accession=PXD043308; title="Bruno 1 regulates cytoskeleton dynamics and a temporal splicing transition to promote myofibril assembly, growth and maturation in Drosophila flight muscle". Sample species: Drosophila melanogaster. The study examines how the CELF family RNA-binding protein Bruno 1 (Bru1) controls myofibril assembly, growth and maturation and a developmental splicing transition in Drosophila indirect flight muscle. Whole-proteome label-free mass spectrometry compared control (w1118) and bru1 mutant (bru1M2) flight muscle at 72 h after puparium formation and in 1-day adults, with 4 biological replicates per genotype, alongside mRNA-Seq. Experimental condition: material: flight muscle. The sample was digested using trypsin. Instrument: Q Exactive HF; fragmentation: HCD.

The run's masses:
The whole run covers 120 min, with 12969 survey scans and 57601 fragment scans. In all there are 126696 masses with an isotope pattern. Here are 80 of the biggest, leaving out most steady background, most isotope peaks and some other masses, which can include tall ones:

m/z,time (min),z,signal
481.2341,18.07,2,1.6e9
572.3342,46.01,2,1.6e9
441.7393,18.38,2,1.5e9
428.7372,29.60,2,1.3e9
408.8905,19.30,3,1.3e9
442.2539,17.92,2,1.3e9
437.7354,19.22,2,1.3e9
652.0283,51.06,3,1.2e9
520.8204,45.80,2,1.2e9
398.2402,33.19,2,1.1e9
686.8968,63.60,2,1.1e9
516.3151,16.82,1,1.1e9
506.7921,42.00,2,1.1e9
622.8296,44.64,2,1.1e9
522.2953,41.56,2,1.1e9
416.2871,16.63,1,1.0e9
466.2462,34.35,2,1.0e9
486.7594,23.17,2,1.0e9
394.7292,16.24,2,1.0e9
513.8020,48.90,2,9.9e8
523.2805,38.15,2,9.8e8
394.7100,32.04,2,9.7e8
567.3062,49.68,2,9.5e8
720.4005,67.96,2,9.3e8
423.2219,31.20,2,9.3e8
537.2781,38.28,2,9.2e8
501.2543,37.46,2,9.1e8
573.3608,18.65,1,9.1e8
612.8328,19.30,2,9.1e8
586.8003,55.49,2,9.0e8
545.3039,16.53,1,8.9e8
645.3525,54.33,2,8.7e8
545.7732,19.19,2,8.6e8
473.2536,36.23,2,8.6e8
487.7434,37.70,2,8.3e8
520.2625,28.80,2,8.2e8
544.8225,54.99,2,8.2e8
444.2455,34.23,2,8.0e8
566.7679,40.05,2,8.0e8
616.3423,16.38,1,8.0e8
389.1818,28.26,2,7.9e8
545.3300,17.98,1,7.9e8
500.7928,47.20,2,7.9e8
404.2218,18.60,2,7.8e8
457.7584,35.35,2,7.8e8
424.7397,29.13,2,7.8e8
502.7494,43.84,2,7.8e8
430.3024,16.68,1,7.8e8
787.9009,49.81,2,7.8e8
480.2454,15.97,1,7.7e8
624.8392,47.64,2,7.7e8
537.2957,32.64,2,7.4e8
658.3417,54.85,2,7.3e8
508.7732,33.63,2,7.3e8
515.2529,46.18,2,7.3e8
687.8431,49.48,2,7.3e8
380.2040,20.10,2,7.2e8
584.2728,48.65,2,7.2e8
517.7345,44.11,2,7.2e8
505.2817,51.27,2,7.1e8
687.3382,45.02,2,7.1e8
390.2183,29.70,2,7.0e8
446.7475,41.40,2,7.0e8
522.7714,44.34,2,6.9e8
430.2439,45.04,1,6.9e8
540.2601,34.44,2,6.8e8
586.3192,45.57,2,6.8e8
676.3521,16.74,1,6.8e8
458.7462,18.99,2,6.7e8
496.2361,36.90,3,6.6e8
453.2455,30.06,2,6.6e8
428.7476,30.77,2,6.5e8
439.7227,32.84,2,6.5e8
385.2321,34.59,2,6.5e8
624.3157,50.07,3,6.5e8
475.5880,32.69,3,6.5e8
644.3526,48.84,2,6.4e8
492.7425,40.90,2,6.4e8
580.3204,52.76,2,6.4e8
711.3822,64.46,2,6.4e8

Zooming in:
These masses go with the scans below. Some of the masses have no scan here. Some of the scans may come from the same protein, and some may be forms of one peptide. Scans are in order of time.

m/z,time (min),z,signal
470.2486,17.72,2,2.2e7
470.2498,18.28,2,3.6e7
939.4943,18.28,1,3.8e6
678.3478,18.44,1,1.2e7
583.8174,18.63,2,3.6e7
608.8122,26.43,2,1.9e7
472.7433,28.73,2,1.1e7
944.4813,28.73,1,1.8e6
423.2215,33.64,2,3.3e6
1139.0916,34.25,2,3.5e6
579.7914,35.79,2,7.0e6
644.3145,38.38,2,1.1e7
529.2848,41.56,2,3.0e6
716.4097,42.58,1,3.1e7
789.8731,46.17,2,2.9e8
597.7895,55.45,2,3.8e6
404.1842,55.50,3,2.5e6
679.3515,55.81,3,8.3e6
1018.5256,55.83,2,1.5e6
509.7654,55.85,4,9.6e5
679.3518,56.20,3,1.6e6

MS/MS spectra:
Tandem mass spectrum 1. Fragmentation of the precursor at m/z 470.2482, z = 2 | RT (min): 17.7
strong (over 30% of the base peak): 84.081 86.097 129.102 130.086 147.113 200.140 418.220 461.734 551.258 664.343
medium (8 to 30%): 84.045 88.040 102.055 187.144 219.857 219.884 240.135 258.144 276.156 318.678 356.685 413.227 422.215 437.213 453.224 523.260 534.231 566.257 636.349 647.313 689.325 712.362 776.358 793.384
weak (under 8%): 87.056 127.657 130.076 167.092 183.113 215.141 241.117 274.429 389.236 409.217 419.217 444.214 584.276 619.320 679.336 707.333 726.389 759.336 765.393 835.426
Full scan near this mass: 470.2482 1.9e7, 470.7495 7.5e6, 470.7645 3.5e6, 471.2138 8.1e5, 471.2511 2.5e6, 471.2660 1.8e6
Peptide matches:
#1 NIH(cam)EIEK (leaning)
From: Myosin heavy chain, muscle (Mhc, P05661), if the peptide is right
Peak labels: 147.113: y1, 276.156: y2, 389.236: y3, 712.362: y5, 356.685: y5++, 413.227: y6++, 422.215: b3, 551.258: b4, 664.343: b5, 793.384: b6, 129.102: y1-H2O, 130.086: y1-NH3, 258.144: y2-H2O, 534.231: b4-NH3, 647.313: b5-NH3, 776.358: b6-NH3, 87.056: a1, 200.140: a2, 523.260: a4, 636.349: a5, 765.393: a6, 461.734: prec-NH3++, 437.213: IH(cam)E internal, 566.257: H(cam)EIE internal, 84.045: imm. E-H2O, 84.081: imm. K-NH3, 86.097: imm. L/I, 102.055: imm. E

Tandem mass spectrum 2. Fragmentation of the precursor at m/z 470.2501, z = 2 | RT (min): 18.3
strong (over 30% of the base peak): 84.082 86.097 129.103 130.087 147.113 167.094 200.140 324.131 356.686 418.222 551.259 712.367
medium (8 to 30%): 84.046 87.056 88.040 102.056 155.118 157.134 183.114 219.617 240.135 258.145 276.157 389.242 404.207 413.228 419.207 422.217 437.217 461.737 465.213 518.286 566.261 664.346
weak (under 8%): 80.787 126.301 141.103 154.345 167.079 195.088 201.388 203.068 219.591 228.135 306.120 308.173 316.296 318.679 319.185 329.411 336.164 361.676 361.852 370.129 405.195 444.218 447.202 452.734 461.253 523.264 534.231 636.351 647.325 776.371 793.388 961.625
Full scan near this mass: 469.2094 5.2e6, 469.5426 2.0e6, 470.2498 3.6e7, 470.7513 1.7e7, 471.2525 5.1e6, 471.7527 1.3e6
Peptide matches:
#1 NIH(cam)EIEK (fairly confident)
From: Myosin heavy chain, muscle (Mhc, P05661)
Peak labels: 147.113: y1, 276.157: y2, 389.242: y3, 518.286: y4, 712.367: y5, 356.686: y5++, 413.228: y6++, 228.135: b2, 422.217: b3, 551.259: b4, 664.346: b5, 793.388: b6, 129.103: y1-H2O, 130.087: y1-NH3, 258.145: y2-H2O, 404.207: b3-H2O, 405.195: b3-NH3, 534.231: b4-NH3, 647.325: b5-NH3, 87.056: a1, 200.140: a2, 523.264: a4, 636.351: a5, 461.737: prec-NH3++, 306.120: H(cam)E-H2O internal, 308.173: IH(cam) internal, 324.131: H(cam)E internal, 419.207: IH(cam)E-H2O internal, 437.217: IH(cam)E internal, 566.261: H(cam)EIE internal, 84.046: imm. E-H2O, 84.082: imm. K-NH3, 86.097: imm. L/I, 102.056: imm. E

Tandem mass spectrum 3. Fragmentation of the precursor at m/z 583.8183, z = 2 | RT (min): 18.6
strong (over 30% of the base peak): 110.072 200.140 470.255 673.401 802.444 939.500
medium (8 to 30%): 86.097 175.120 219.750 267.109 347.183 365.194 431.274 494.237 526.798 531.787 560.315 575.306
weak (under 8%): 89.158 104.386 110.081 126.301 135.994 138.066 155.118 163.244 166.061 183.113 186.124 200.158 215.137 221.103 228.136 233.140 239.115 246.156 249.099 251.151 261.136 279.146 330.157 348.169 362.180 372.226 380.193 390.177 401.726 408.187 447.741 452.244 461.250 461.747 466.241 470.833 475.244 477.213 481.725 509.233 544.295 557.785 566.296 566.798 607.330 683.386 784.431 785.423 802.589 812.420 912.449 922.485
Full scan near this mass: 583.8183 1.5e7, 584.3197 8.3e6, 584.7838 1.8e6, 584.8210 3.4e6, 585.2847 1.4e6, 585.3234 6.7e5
Compared with scan 2, this peptide measures about 227.14 Da heavier. Shared peaks include that scan's b2. Moved by the same mass, divided by the ion's charge: that scan's y5 to 939.500 (y7 here), y5++ to 470.255 (y7++ here), y6++ to 526.798 (y8++ here).
Peptide matches:
#1 NIHEIEK(cam)AR (leaning)
From: Myosin heavy chain, muscle (Mhc, P05661), if the peptide is right
Peak labels: 175.120: y1, 246.156: y2, 431.274: y3, 560.315: y4, 673.401: y5, 802.444: y6, 401.726: y6++, 939.500: y7, 470.255: y7++, 526.798: y8++, 228.136: b2, 365.194: b3, 494.237: b4, 461.250: b7++, 784.431: y6-H2O, 785.423: y6-NH3, 922.485: y7-NH3, 461.747: y7-NH3++, 347.183: b3-H2O, 348.169: b3-NH3, 477.213: b4-NH3, 452.244: b7-H2O++, 200.140: a2, 466.241: a4, 575.306: prec-NH3++, 239.115: HE-CO internal, 249.099: HE-H2O internal, 251.151: IH internal, 267.109: HE internal, 362.180: IHE-H2O internal, 380.193: IHE internal, 509.233: HEIE internal, 86.097: imm. L/I, 110.072: imm. H

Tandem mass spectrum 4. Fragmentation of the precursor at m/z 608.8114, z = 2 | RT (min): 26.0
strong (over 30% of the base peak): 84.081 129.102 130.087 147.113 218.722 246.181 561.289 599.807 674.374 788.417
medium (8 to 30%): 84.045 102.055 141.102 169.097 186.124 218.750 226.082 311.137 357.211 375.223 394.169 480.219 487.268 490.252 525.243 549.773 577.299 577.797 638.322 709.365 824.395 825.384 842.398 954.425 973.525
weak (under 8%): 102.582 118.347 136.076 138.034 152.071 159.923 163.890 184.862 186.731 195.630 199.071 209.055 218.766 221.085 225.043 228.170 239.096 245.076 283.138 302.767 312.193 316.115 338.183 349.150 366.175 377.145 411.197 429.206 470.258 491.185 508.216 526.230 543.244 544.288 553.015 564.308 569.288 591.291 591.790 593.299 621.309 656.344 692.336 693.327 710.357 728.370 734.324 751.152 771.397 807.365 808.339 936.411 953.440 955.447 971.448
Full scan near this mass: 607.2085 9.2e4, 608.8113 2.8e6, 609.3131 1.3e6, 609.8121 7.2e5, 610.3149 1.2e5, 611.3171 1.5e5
Peptide matches:
#1 ENK(cam)NLADEVK (leaning)
From: Myosin heavy chain, muscle (Mhc, P05661), if the peptide is right
Peak labels: 147.113: y1, 246.181: y2, 375.223: y3, 490.252: y4, 561.289: y5, 674.374: y6, 788.417: y7, 973.525: y8, 487.268: y8++, 544.288: y9++, 429.206: b3, 543.244: b4, 656.344: b5, 842.398: b7, 971.448: b8, 129.102: y1-H2O, 130.087: y1-NH3, 228.170: y2-H2O, 357.211: y3-H2O, 771.397: y7-NH3, 226.082: b2-H2O, 411.197: b3-H2O, 525.243: b4-H2O, 526.230: b4-NH3, 638.322: b5-H2O, 709.365: b6-H2O, 710.357: b6-NH3, 824.395: b7-H2O, 825.384: b7-NH3, 953.440: b8-H2O, 954.425: b8-NH3, 102.055: a1, 599.807: prec-H2O++, 245.076: DE internal, 316.115: ADE internal, 84.045: imm. E-H2O, 84.081: imm. K-NH3

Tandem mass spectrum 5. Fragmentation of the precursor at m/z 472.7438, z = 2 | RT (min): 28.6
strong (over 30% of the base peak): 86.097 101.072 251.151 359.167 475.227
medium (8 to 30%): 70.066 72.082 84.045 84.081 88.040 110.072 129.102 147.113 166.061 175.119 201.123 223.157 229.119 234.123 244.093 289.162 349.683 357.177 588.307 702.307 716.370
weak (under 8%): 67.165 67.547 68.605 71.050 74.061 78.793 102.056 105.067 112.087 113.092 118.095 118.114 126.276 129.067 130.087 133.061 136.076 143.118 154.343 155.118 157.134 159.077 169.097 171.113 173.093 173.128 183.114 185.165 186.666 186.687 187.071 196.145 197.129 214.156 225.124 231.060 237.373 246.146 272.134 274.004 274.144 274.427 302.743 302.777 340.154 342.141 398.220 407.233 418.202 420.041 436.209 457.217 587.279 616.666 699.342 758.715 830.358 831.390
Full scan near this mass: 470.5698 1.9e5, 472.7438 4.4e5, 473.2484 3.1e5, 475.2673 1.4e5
Peptide matches:
#1 LDQIGEGGR (confident)
From: Myosin heavy chain, muscle (Mhc, P05661)
Peak labels: 175.119: y1, 289.162: y3, 418.202: y4, 475.227: y5, 588.307: y6, 716.370: y7, 831.390: y8, 229.119: b2, 357.177: b3, 272.134: y3-NH3, 457.217: y5-H2O, 699.342: y7-NH3, 349.683: y7-H2O++, 340.154: b3-NH3, 201.123: a2, 244.093: GEG internal, 84.045: imm. E-H2O, 86.097: imm. L/I, 88.040: imm. D, 101.072: imm. Q, 102.056: imm. E, 112.087: imm. R-NH3

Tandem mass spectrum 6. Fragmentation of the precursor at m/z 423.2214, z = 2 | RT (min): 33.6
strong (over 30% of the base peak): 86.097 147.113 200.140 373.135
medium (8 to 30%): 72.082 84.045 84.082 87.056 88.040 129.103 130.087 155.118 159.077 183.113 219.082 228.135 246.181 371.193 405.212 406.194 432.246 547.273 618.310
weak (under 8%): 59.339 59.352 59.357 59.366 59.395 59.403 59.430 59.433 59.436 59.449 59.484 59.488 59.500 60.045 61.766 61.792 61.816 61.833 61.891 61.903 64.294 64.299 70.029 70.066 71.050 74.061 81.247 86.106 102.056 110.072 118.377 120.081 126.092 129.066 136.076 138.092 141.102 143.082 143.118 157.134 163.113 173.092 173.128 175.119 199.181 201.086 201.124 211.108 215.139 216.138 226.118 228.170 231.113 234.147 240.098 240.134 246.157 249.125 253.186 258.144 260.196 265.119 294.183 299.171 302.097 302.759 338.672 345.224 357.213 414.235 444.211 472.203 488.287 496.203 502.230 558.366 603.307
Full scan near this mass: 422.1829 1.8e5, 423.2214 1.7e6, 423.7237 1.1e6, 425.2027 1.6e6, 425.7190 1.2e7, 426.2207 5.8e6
Peptide matches:
#1 NLADE(cam)VK (leaning)
From: Myosin heavy chain, muscle (Mhc, P05661), if the peptide is right
Peak labels: 147.113: y1, 246.181: y2, 432.246: y3, 547.273: y4, 618.310: y5, 228.135: b2, 299.171: b3, 129.103: y1-H2O, 130.087: y1-NH3, 228.170: y2-H2O, 414.235: y3-H2O, 211.108: b2-NH3, 87.056: a1, 200.140: a2, 302.097: DE(cam) internal, 373.135: ADE(cam) internal, 472.203: ADE(cam)V internal, 72.082: imm. V, 84.082: imm. K-NH3, 86.097: imm. L/I, 88.040: imm. D

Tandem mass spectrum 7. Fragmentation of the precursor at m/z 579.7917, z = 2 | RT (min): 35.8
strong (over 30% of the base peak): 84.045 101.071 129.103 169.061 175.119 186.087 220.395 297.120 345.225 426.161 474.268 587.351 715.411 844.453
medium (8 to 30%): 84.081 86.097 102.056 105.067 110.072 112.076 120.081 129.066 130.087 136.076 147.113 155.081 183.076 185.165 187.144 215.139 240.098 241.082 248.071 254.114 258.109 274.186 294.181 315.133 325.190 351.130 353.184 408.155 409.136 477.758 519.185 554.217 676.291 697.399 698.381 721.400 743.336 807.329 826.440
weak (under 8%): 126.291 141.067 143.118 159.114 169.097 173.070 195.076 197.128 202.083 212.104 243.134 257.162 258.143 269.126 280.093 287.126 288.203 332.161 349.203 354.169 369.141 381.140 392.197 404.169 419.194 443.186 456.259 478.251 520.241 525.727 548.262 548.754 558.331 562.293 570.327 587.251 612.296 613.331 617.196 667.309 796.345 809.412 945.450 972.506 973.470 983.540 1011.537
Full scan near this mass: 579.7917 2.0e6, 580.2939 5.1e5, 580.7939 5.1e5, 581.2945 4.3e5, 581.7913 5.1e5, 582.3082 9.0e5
Peptide matches:
#1 EGQEQLEAVR (confident)
From: Myosin heavy chain, muscle (Mhc, P05661)
Peak labels: 175.119: y1, 274.186: y2, 345.225: y3, 474.268: y4, 587.351: y5, 294.181: y5++, 715.411: y6, 844.453: y7, 972.506: y8, 315.133: b3, 257.162: y2-NH3, 456.259: y4-H2O, 570.327: y5-NH3, 697.399: y6-H2O, 698.381: y6-NH3, 349.203: y6-H2O++, 826.440: y7-H2O, 477.758: y8-H2O++, 478.251: y8-NH3++, 169.061: b2-H2O, 297.120: b3-H2O, 426.161: b4-H2O, 554.217: b5-H2O, 667.309: b6-H2O, 796.345: b7-H2O, 102.056: a1, 186.087: GQ internal, 215.139: LE-CO internal, 240.098: QE-H2O internal, 243.134: LE internal, 258.109: QE internal, 443.186: GQEQ internal, 84.045: imm. E-H2O, 86.097: imm. L/I, 101.071: imm. Q

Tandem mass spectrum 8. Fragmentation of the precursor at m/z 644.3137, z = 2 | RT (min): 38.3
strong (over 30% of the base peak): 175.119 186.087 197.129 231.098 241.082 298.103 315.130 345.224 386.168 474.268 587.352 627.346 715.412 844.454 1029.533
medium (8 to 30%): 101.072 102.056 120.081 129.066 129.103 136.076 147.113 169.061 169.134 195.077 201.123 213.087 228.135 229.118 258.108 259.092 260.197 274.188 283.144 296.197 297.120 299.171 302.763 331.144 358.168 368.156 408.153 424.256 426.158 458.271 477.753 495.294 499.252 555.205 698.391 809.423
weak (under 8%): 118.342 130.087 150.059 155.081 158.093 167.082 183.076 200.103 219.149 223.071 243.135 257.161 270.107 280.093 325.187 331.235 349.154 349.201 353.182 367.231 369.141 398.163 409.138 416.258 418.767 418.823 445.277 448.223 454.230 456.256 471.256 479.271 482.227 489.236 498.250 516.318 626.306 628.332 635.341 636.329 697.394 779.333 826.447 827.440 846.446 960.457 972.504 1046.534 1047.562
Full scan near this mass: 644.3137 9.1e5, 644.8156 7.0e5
Compared with scan 7, this peptide measures about 129.04 Da heavier. Shared peaks include that scan's y1, y2, y3, y4, y5, y6, y7 and y8.
Peptide matches:
#1 EEGQEQLEAVR (confident)
From: Myosin heavy chain, muscle (Mhc, P05661)
Peak labels: 175.119: y1, 274.188: y2, 345.224: y3, 474.268: y4, 587.352: y5, 715.412: y6, 844.454: y7, 972.504: y8, 1029.533: y9, 259.092: b2, 158.093: y1-NH3, 257.161: y2-NH3, 456.256: y4-H2O, 697.394: y6-H2O, 349.201: y6-H2O++, 826.447: y7-H2O, 477.753: y8-H2O++, 241.082: b2-H2O, 298.103: b3-H2O, 426.158: b4-H2O, 555.205: b5-H2O, 102.056: a1, 231.098: a2, 186.087: GQ internal, 243.135: LE internal, 258.108: QE internal, 297.120: EGQ-H2O internal, 315.130: EGQ internal, 368.156: QEQ-H2O internal, 386.168: QEQ internal, 499.252: QEQL internal, 101.072: imm. Q

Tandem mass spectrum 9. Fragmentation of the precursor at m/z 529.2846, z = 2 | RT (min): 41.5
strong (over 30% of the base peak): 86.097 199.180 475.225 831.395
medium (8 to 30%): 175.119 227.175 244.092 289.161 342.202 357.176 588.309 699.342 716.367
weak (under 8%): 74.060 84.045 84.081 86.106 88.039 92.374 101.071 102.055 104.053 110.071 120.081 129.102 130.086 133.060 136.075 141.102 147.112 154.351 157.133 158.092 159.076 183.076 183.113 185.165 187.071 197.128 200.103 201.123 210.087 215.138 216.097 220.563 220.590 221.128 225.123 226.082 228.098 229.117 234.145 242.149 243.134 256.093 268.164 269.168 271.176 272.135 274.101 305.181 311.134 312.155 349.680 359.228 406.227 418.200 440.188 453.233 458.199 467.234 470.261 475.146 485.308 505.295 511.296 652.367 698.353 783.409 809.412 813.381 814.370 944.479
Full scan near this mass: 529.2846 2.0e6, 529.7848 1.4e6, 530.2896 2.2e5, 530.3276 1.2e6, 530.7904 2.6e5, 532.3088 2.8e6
Against scan 5, the neutral mass is about 113.08 Da heavier. The peaks in common include scan 5's y1, y3, y4, y5, y6, y7 and y8. Moved by the same mass: scan 5's b2 to 342.202 (b3 here), b3 to 470.261 (b4 here).
Peptide matches:
#1 LLDQIGEGGR (confident)
From: Myosin heavy chain, muscle (Mhc, P05661)
Peak labels: 175.119: y1, 289.161: y3, 418.200: y4, 475.225: y5, 588.309: y6, 716.367: y7, 831.395: y8, 944.479: y9, 227.175: b2, 342.202: b3, 470.261: b4, 158.092: y1-NH3, 272.135: y3-NH3, 458.199: y5-NH3, 698.353: y7-H2O, 699.342: y7-NH3, 349.680: y7-H2O++, 813.381: y8-H2O, 814.370: y8-NH3, 453.233: b4-NH3, 199.180: a2, 159.076: GE-CO internal, 187.071: GE internal, 201.123: LD-CO internal, 216.097: DQ-CO internal, 229.117: LD internal, 242.149: QI internal, 244.092: DQ internal, 357.176: LDQ internal, 84.045: imm. E-H2O, 86.097: imm. L/I, 88.039: imm. D, 101.071: imm. Q, 102.055: imm. E

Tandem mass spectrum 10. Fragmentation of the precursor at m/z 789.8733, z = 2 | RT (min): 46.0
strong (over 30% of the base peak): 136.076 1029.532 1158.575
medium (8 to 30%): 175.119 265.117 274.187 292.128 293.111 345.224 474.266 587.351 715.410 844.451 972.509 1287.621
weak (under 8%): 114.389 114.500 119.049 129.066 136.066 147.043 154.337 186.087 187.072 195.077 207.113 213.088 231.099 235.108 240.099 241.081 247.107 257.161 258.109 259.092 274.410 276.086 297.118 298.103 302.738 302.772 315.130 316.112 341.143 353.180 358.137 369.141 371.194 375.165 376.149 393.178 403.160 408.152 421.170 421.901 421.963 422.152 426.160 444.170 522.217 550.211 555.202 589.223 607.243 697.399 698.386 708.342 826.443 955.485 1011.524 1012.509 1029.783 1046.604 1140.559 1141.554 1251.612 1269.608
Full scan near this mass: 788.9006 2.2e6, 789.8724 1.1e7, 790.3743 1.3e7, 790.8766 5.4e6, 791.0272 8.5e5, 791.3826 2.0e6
Against scan 8, this peptide measures about 291.12 Da heavier. Shared peaks include that scan's y2, y3, y4, y5, y6, y7, y8 and y9. Moved by the same mass: scan 8's b2 to 550.211 (b5 here).
Peptide matches:
#1 GAYEEGQEQLEAVR (confident)
From: Myosin heavy chain, muscle (Mhc, P05661)
Peak labels: 175.119: y1, 274.187: y2, 345.224: y3, 474.266: y4, 587.351: y5, 715.410: y6, 844.451: y7, 972.509: y8, 1029.532: y9, 1158.575: y10, 1287.621: y11, 129.066: b2, 292.128: b3, 421.170: b4, 550.211: b5, 257.161: y2-NH3, 697.399: y6-H2O, 698.386: y6-NH3, 826.443: y7-H2O, 955.485: y8-NH3, 1011.524: y9-H2O, 1012.509: y9-NH3, 1140.559: y10-H2O, 1141.554: y10-NH3, 1269.608: y11-H2O, 403.160: b4-H2O, 589.223: b6-H2O, 393.178: a4, 522.217: a5, 186.087: GQ internal, 187.072: EG internal, 207.113: AY-CO internal, 231.099: EE-CO internal, 235.108: AY internal, 240.099: QE-H2O internal, 241.081: EE-H2O internal, 258.109: QE internal, 259.092: EE internal, 265.117: YE-CO internal, 293.111: YE internal, 297.118: EGQ-H2O internal, 298.103: EEG-H2O internal, 315.130: EGQ internal, 316.112: EEG internal, 353.180: EQL-H2O internal, 371.194: EQL internal, 422.152: YEE internal, 444.170: EEGQ internal, 136.076: imm. Y

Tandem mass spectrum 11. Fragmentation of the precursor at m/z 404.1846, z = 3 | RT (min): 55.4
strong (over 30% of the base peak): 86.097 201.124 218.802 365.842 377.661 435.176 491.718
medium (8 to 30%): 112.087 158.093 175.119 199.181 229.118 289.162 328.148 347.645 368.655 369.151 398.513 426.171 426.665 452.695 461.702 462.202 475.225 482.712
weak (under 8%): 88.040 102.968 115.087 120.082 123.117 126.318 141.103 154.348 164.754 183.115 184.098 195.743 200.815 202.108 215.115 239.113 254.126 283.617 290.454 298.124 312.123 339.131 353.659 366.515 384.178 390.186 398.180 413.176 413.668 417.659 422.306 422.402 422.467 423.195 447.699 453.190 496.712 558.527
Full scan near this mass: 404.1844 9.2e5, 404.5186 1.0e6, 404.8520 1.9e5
Peptide matches:
#1 DLLDQIGEGGR plus a calcium ion in place of two protons (+37.947 Da), site not determined (leaning)
From: Myosin heavy chain, muscle (Mhc, P05661), if the peptide is right
Peak labels: 175.119: y1, 289.162: y3, 377.661: y7++, 435.176: y8++, 290.454: y8+++, 491.718: y9++, 328.148: y9+++, 365.842: y10+++, 229.118: b2, 158.093: y1-NH3, 215.115: y2-NH3, 368.655: y7-H2O++, 369.151: y7-NH3++, 426.171: y8-H2O++, 426.665: y8-NH3++, 482.712: y9-H2O++, 88.040: a1, 201.124: a2, 398.180: prec-H2O+++, 398.513: prec-NH3+++, 86.097: imm. L/I, 112.087: imm. R-NH3

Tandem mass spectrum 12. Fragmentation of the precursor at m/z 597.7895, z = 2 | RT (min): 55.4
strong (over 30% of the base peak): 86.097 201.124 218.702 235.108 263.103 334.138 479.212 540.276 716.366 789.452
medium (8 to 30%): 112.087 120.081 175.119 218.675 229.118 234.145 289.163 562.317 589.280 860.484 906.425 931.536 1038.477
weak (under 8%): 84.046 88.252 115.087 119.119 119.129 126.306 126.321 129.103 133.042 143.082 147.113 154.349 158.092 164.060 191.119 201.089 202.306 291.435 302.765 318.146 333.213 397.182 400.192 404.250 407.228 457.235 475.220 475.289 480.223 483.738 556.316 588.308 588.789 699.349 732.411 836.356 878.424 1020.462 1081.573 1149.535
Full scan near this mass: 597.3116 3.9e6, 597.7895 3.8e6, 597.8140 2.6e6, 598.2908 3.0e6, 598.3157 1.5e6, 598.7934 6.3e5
Relative to scan 9, this peptide measures about 137.01 Da heavier. Recurring here: scan 9's y1, y3, y5, y6 and y7. Shifted by that mass: that scan's b3 to 479.212 (b4 here).
Peptide matches:
#1 DLLDQIGEGGR, carrying a sodium ion in place of a proton (+21.982 Da) at an undetermined site (fairly confident)
From: Myosin heavy chain, muscle (Mhc, P05661)
Peak labels: 175.119: y1, 289.163: y3, 475.220: y5, 588.308: y6, 716.366: y7, 483.738: y9++, 540.276: y10++, 229.118: b2, 479.212: b4, 906.425: b8, 1020.462: b10, 158.092: y1-NH3, 400.192: y4-H2O, 699.349: y7-NH3, 836.356: y8-NH3, 201.124: a2, 878.424: a8, 588.789: prec-H2O++, 589.280: prec-NH3++, 84.046: imm. E-H2O, 86.097: imm. L/I, 112.087: imm. R-NH3

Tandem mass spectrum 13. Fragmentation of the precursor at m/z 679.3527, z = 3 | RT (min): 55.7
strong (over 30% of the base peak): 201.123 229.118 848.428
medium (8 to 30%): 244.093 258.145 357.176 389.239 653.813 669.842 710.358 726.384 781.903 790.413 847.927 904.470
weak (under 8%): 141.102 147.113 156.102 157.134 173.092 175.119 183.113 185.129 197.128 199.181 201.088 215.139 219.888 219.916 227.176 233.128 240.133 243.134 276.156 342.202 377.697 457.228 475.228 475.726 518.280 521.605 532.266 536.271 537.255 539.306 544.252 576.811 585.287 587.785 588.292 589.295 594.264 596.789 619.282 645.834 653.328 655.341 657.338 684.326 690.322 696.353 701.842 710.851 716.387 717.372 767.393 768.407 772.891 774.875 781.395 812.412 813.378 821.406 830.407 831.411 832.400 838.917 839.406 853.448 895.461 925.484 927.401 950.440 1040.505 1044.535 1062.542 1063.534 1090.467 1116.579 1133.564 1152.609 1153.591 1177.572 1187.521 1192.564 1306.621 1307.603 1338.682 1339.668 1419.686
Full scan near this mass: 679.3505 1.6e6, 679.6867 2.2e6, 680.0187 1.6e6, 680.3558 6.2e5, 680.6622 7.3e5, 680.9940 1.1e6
Relative to scan 2, this peptide measures about 1096.55 Da heavier. The peaks in common include that scan's y1, y2, y3 and y4.
Peptide matches:
#1 DLLDQIGEGGRNIHEIEK (confident)
From: Myosin heavy chain, muscle (Mhc, P05661)
Peak labels: 147.113: y1, 276.156: y2, 389.239: y3, 518.280: y4, 655.341: y5, 1152.609: y10, 576.811: y10++, 1338.682: y12, 669.842: y12++, 726.384: y13++, 790.413: y14++, 847.927: y15++, 904.470: y16++, 229.118: b2, 342.202: b3, 457.228: b4, 585.287: b5, 258.145: y2-H2O, 717.372: y13-H2O++, 781.903: y14-NH3++, 838.917: y15-H2O++, 839.406: y15-NH3++, 895.461: y16-H2O++, 201.123: a2, 199.181: LL-CO internal, 215.139: EI-CO internal, 227.176: LL internal, 243.134: EI internal, 244.093: DQ internal, 357.176: LDQ internal, 848.428: y15++ isotope

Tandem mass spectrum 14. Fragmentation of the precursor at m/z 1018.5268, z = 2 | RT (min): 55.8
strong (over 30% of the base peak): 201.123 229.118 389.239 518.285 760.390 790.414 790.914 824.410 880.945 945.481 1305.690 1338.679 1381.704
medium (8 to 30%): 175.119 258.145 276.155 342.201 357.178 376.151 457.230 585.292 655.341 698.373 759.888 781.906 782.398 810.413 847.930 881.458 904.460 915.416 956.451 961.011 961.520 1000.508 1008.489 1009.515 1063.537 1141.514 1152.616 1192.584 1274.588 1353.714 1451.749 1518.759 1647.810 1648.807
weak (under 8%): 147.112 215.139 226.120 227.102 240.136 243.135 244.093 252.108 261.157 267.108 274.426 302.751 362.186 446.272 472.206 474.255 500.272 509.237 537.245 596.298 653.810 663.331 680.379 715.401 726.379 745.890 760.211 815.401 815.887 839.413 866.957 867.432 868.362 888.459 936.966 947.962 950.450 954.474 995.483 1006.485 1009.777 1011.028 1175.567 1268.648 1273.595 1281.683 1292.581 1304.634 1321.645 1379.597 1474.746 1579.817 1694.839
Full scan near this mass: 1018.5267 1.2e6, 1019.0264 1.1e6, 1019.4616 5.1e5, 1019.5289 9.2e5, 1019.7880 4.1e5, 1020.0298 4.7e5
The same neutral mass as scan 13, in a different charge state and at about the same time. Recurring here: scan 13's y4, y5, y10, y12, y13++, y14++, y15++ and y16++.
Peptide matches:
#1 DLLDQIGEGGRNIHEIEK (confident)
From: Myosin heavy chain, muscle (Mhc, P05661)
Peak labels: 147.112: y1, 276.155: y2, 389.239: y3, 518.285: y4, 655.341: y5, 1152.616: y10, 1338.679: y12, 1451.749: y13, 726.379: y13++, 1579.817: y14, 790.414: y14++, 1694.839: y15, 847.930: y15++, 904.460: y16++, 961.011: y17++, 229.118: b2, 342.201: b3, 457.230: b4, 585.292: b5, 698.373: b6, 1381.704: b13, 1518.759: b14, 759.888: b14++, 1647.810: b15, 824.410: b15++, 880.945: b16++, 945.481: b17++, 258.145: y2-H2O, 500.272: y4-H2O, 1321.645: y12-NH3, 781.906: y14-NH3++, 839.413: y15-NH3++, 815.401: b15-H2O++, 815.887: b15-NH3++, 936.966: b17-NH3++, 201.123: a2, 1353.714: a13, 1009.515: prec-H2O++, 215.139: EI-CO internal, 243.135: EI internal, 244.093: DQ internal, 267.108: HE internal, 357.178: LDQ internal, 509.237: HEIE internal, 760.390: b14++ isotope, 790.914: y14++ isotope, 961.520: y17++ isotope, 1648.807: b15 isotope

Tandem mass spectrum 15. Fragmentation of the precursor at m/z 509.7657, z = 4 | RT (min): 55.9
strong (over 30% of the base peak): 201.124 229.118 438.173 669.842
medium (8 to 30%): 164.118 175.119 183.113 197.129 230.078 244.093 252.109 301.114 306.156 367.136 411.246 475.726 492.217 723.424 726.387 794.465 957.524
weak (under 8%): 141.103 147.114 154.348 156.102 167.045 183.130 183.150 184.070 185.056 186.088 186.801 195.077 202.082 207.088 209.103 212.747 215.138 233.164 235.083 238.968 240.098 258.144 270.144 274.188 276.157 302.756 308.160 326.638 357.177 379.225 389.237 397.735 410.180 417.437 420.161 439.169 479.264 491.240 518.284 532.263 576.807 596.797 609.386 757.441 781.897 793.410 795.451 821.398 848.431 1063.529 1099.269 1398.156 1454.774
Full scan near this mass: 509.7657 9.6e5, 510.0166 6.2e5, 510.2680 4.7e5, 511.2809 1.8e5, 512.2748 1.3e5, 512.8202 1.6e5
The same neutral mass as scan 13, at another charge and at about the same time. Recurring here: scan 13's b2, y1, y2, y3, y4, y10++, y12++ and y13++.
Peptide matches:
#1 DLLDQIGEGGRNIHEIEK (fairly confident)
From: Myosin heavy chain, muscle (Mhc, P05661)
Peak labels: 147.114: y1, 276.157: y2, 389.237: y3, 518.284: y4, 576.807: y10++, 669.842: y12++, 726.387: y13++, 229.118: b2, 258.144: y2-H2O, 781.897: y14-NH3++, 201.124: a2, 244.093: GEG internal, 301.114: GEGG internal, 357.177: LDQ internal
Likely also present: NDLDLYANVVHVR, 3+, precursor 509.94. Ions: 175.119: y1, 230.078: b2, 274.188: y2, 411.246: y3, 609.386: y5, 723.424: y6, 794.465: y7, 957.524: y8

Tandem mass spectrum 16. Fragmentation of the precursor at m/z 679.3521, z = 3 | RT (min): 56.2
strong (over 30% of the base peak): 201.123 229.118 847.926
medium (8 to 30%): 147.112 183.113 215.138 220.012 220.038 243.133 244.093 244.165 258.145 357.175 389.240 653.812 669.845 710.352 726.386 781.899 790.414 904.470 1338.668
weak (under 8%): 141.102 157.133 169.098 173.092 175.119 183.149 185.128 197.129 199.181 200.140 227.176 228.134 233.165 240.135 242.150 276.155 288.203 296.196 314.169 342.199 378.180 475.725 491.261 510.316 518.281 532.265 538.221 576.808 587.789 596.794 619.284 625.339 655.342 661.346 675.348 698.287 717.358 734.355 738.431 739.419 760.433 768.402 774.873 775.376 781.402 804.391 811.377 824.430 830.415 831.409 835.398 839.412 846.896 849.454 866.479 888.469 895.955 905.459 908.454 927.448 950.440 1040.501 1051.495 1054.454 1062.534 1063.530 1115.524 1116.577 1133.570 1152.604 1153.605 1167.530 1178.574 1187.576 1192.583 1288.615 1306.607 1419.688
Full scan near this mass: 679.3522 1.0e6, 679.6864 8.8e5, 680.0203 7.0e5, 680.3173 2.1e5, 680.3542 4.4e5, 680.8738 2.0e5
Same neutral mass as scan 15, at another charge and at about the same time. Recurring here: scan 15's b2, y1, y2, y3, y4, y10++, y12++ and y13++.
Peptide matches:
#1 DLLDQIGEGGRNIHEIEK (confident)
From: Myosin heavy chain, muscle (Mhc, P05661)
Peak labels: 147.112: y1, 276.155: y2, 389.240: y3, 518.281: y4, 655.342: y5, 1152.604: y10, 576.808: y10++, 1338.668: y12, 669.845: y12++, 726.386: y13++, 790.414: y14++, 847.926: y15++, 904.470: y16++, 229.118: b2, 342.199: b3, 258.145: y2-H2O, 781.402: y14-H2O++, 781.899: y14-NH3++, 839.412: y15-NH3++, 895.955: y16-NH3++, 201.123: a2, 199.181: LL-CO internal, 200.140: NI-CO internal, 215.138: EI-CO internal, 227.176: LL internal, 228.134: NI internal, 242.150: QI internal, 243.133: EI internal, 244.093: DQ internal, 357.175: LDQ internal, 1153.605: y10 isotope

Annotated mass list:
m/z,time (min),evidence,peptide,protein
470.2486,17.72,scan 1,NIH(cam)EIEK (uncertain),"Mhc, if the peptide is right"
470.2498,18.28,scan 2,NIH(cam)EIEK,Mhc
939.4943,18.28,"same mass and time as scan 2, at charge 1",NIH(cam)EIEK,Mhc
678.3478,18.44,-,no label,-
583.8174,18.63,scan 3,NIHEIEK(cam)AR (uncertain),"Mhc, if the peptide is right"
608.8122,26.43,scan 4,ENK(cam)NLADEVK (uncertain),"Mhc, if the peptide is right"
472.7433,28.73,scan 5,LDQIGEGGR,Mhc
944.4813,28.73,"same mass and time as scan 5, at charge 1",LDQIGEGGR,Mhc
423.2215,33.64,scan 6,NLADE(cam)VK (uncertain),"Mhc, if the peptide is right"
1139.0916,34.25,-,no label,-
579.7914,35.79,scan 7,EGQEQLEAVR,Mhc
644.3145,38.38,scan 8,EEGQEQLEAVR,Mhc
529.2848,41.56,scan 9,LLDQIGEGGR,Mhc
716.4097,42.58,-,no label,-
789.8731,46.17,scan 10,GAYEEGQEQLEAVR,Mhc
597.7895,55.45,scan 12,"DLLDQIGEGGR, carrying a sodium ion in place of a proton (+21.982 Da) at an undetermined site",Mhc
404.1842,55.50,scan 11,DLLDQIGEGGR with a calcium ion in place of two protons (+37.947 Da) (unlocalised) (uncertain),"Mhc, if the peptide is right"
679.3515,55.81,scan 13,DLLDQIGEGGRNIHEIEK,Mhc
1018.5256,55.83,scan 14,DLLDQIGEGGRNIHEIEK,Mhc
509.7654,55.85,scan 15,DLLDQIGEGGRNIHEIEK,Mhc
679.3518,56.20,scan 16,DLLDQIGEGGRNIHEIEK,Mhc

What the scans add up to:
- Scans 2, 5, 7, 8, 9, 10, 12, 13, 14, 15 and 16: 8 peptides of Myosin heavy chain, muscle (Mhc, P05661). These scans cover residues 1485-1498 and 1510-1527 of its 1962 residues. Scans 1, 3, 4, 6 and 11 may belong here too.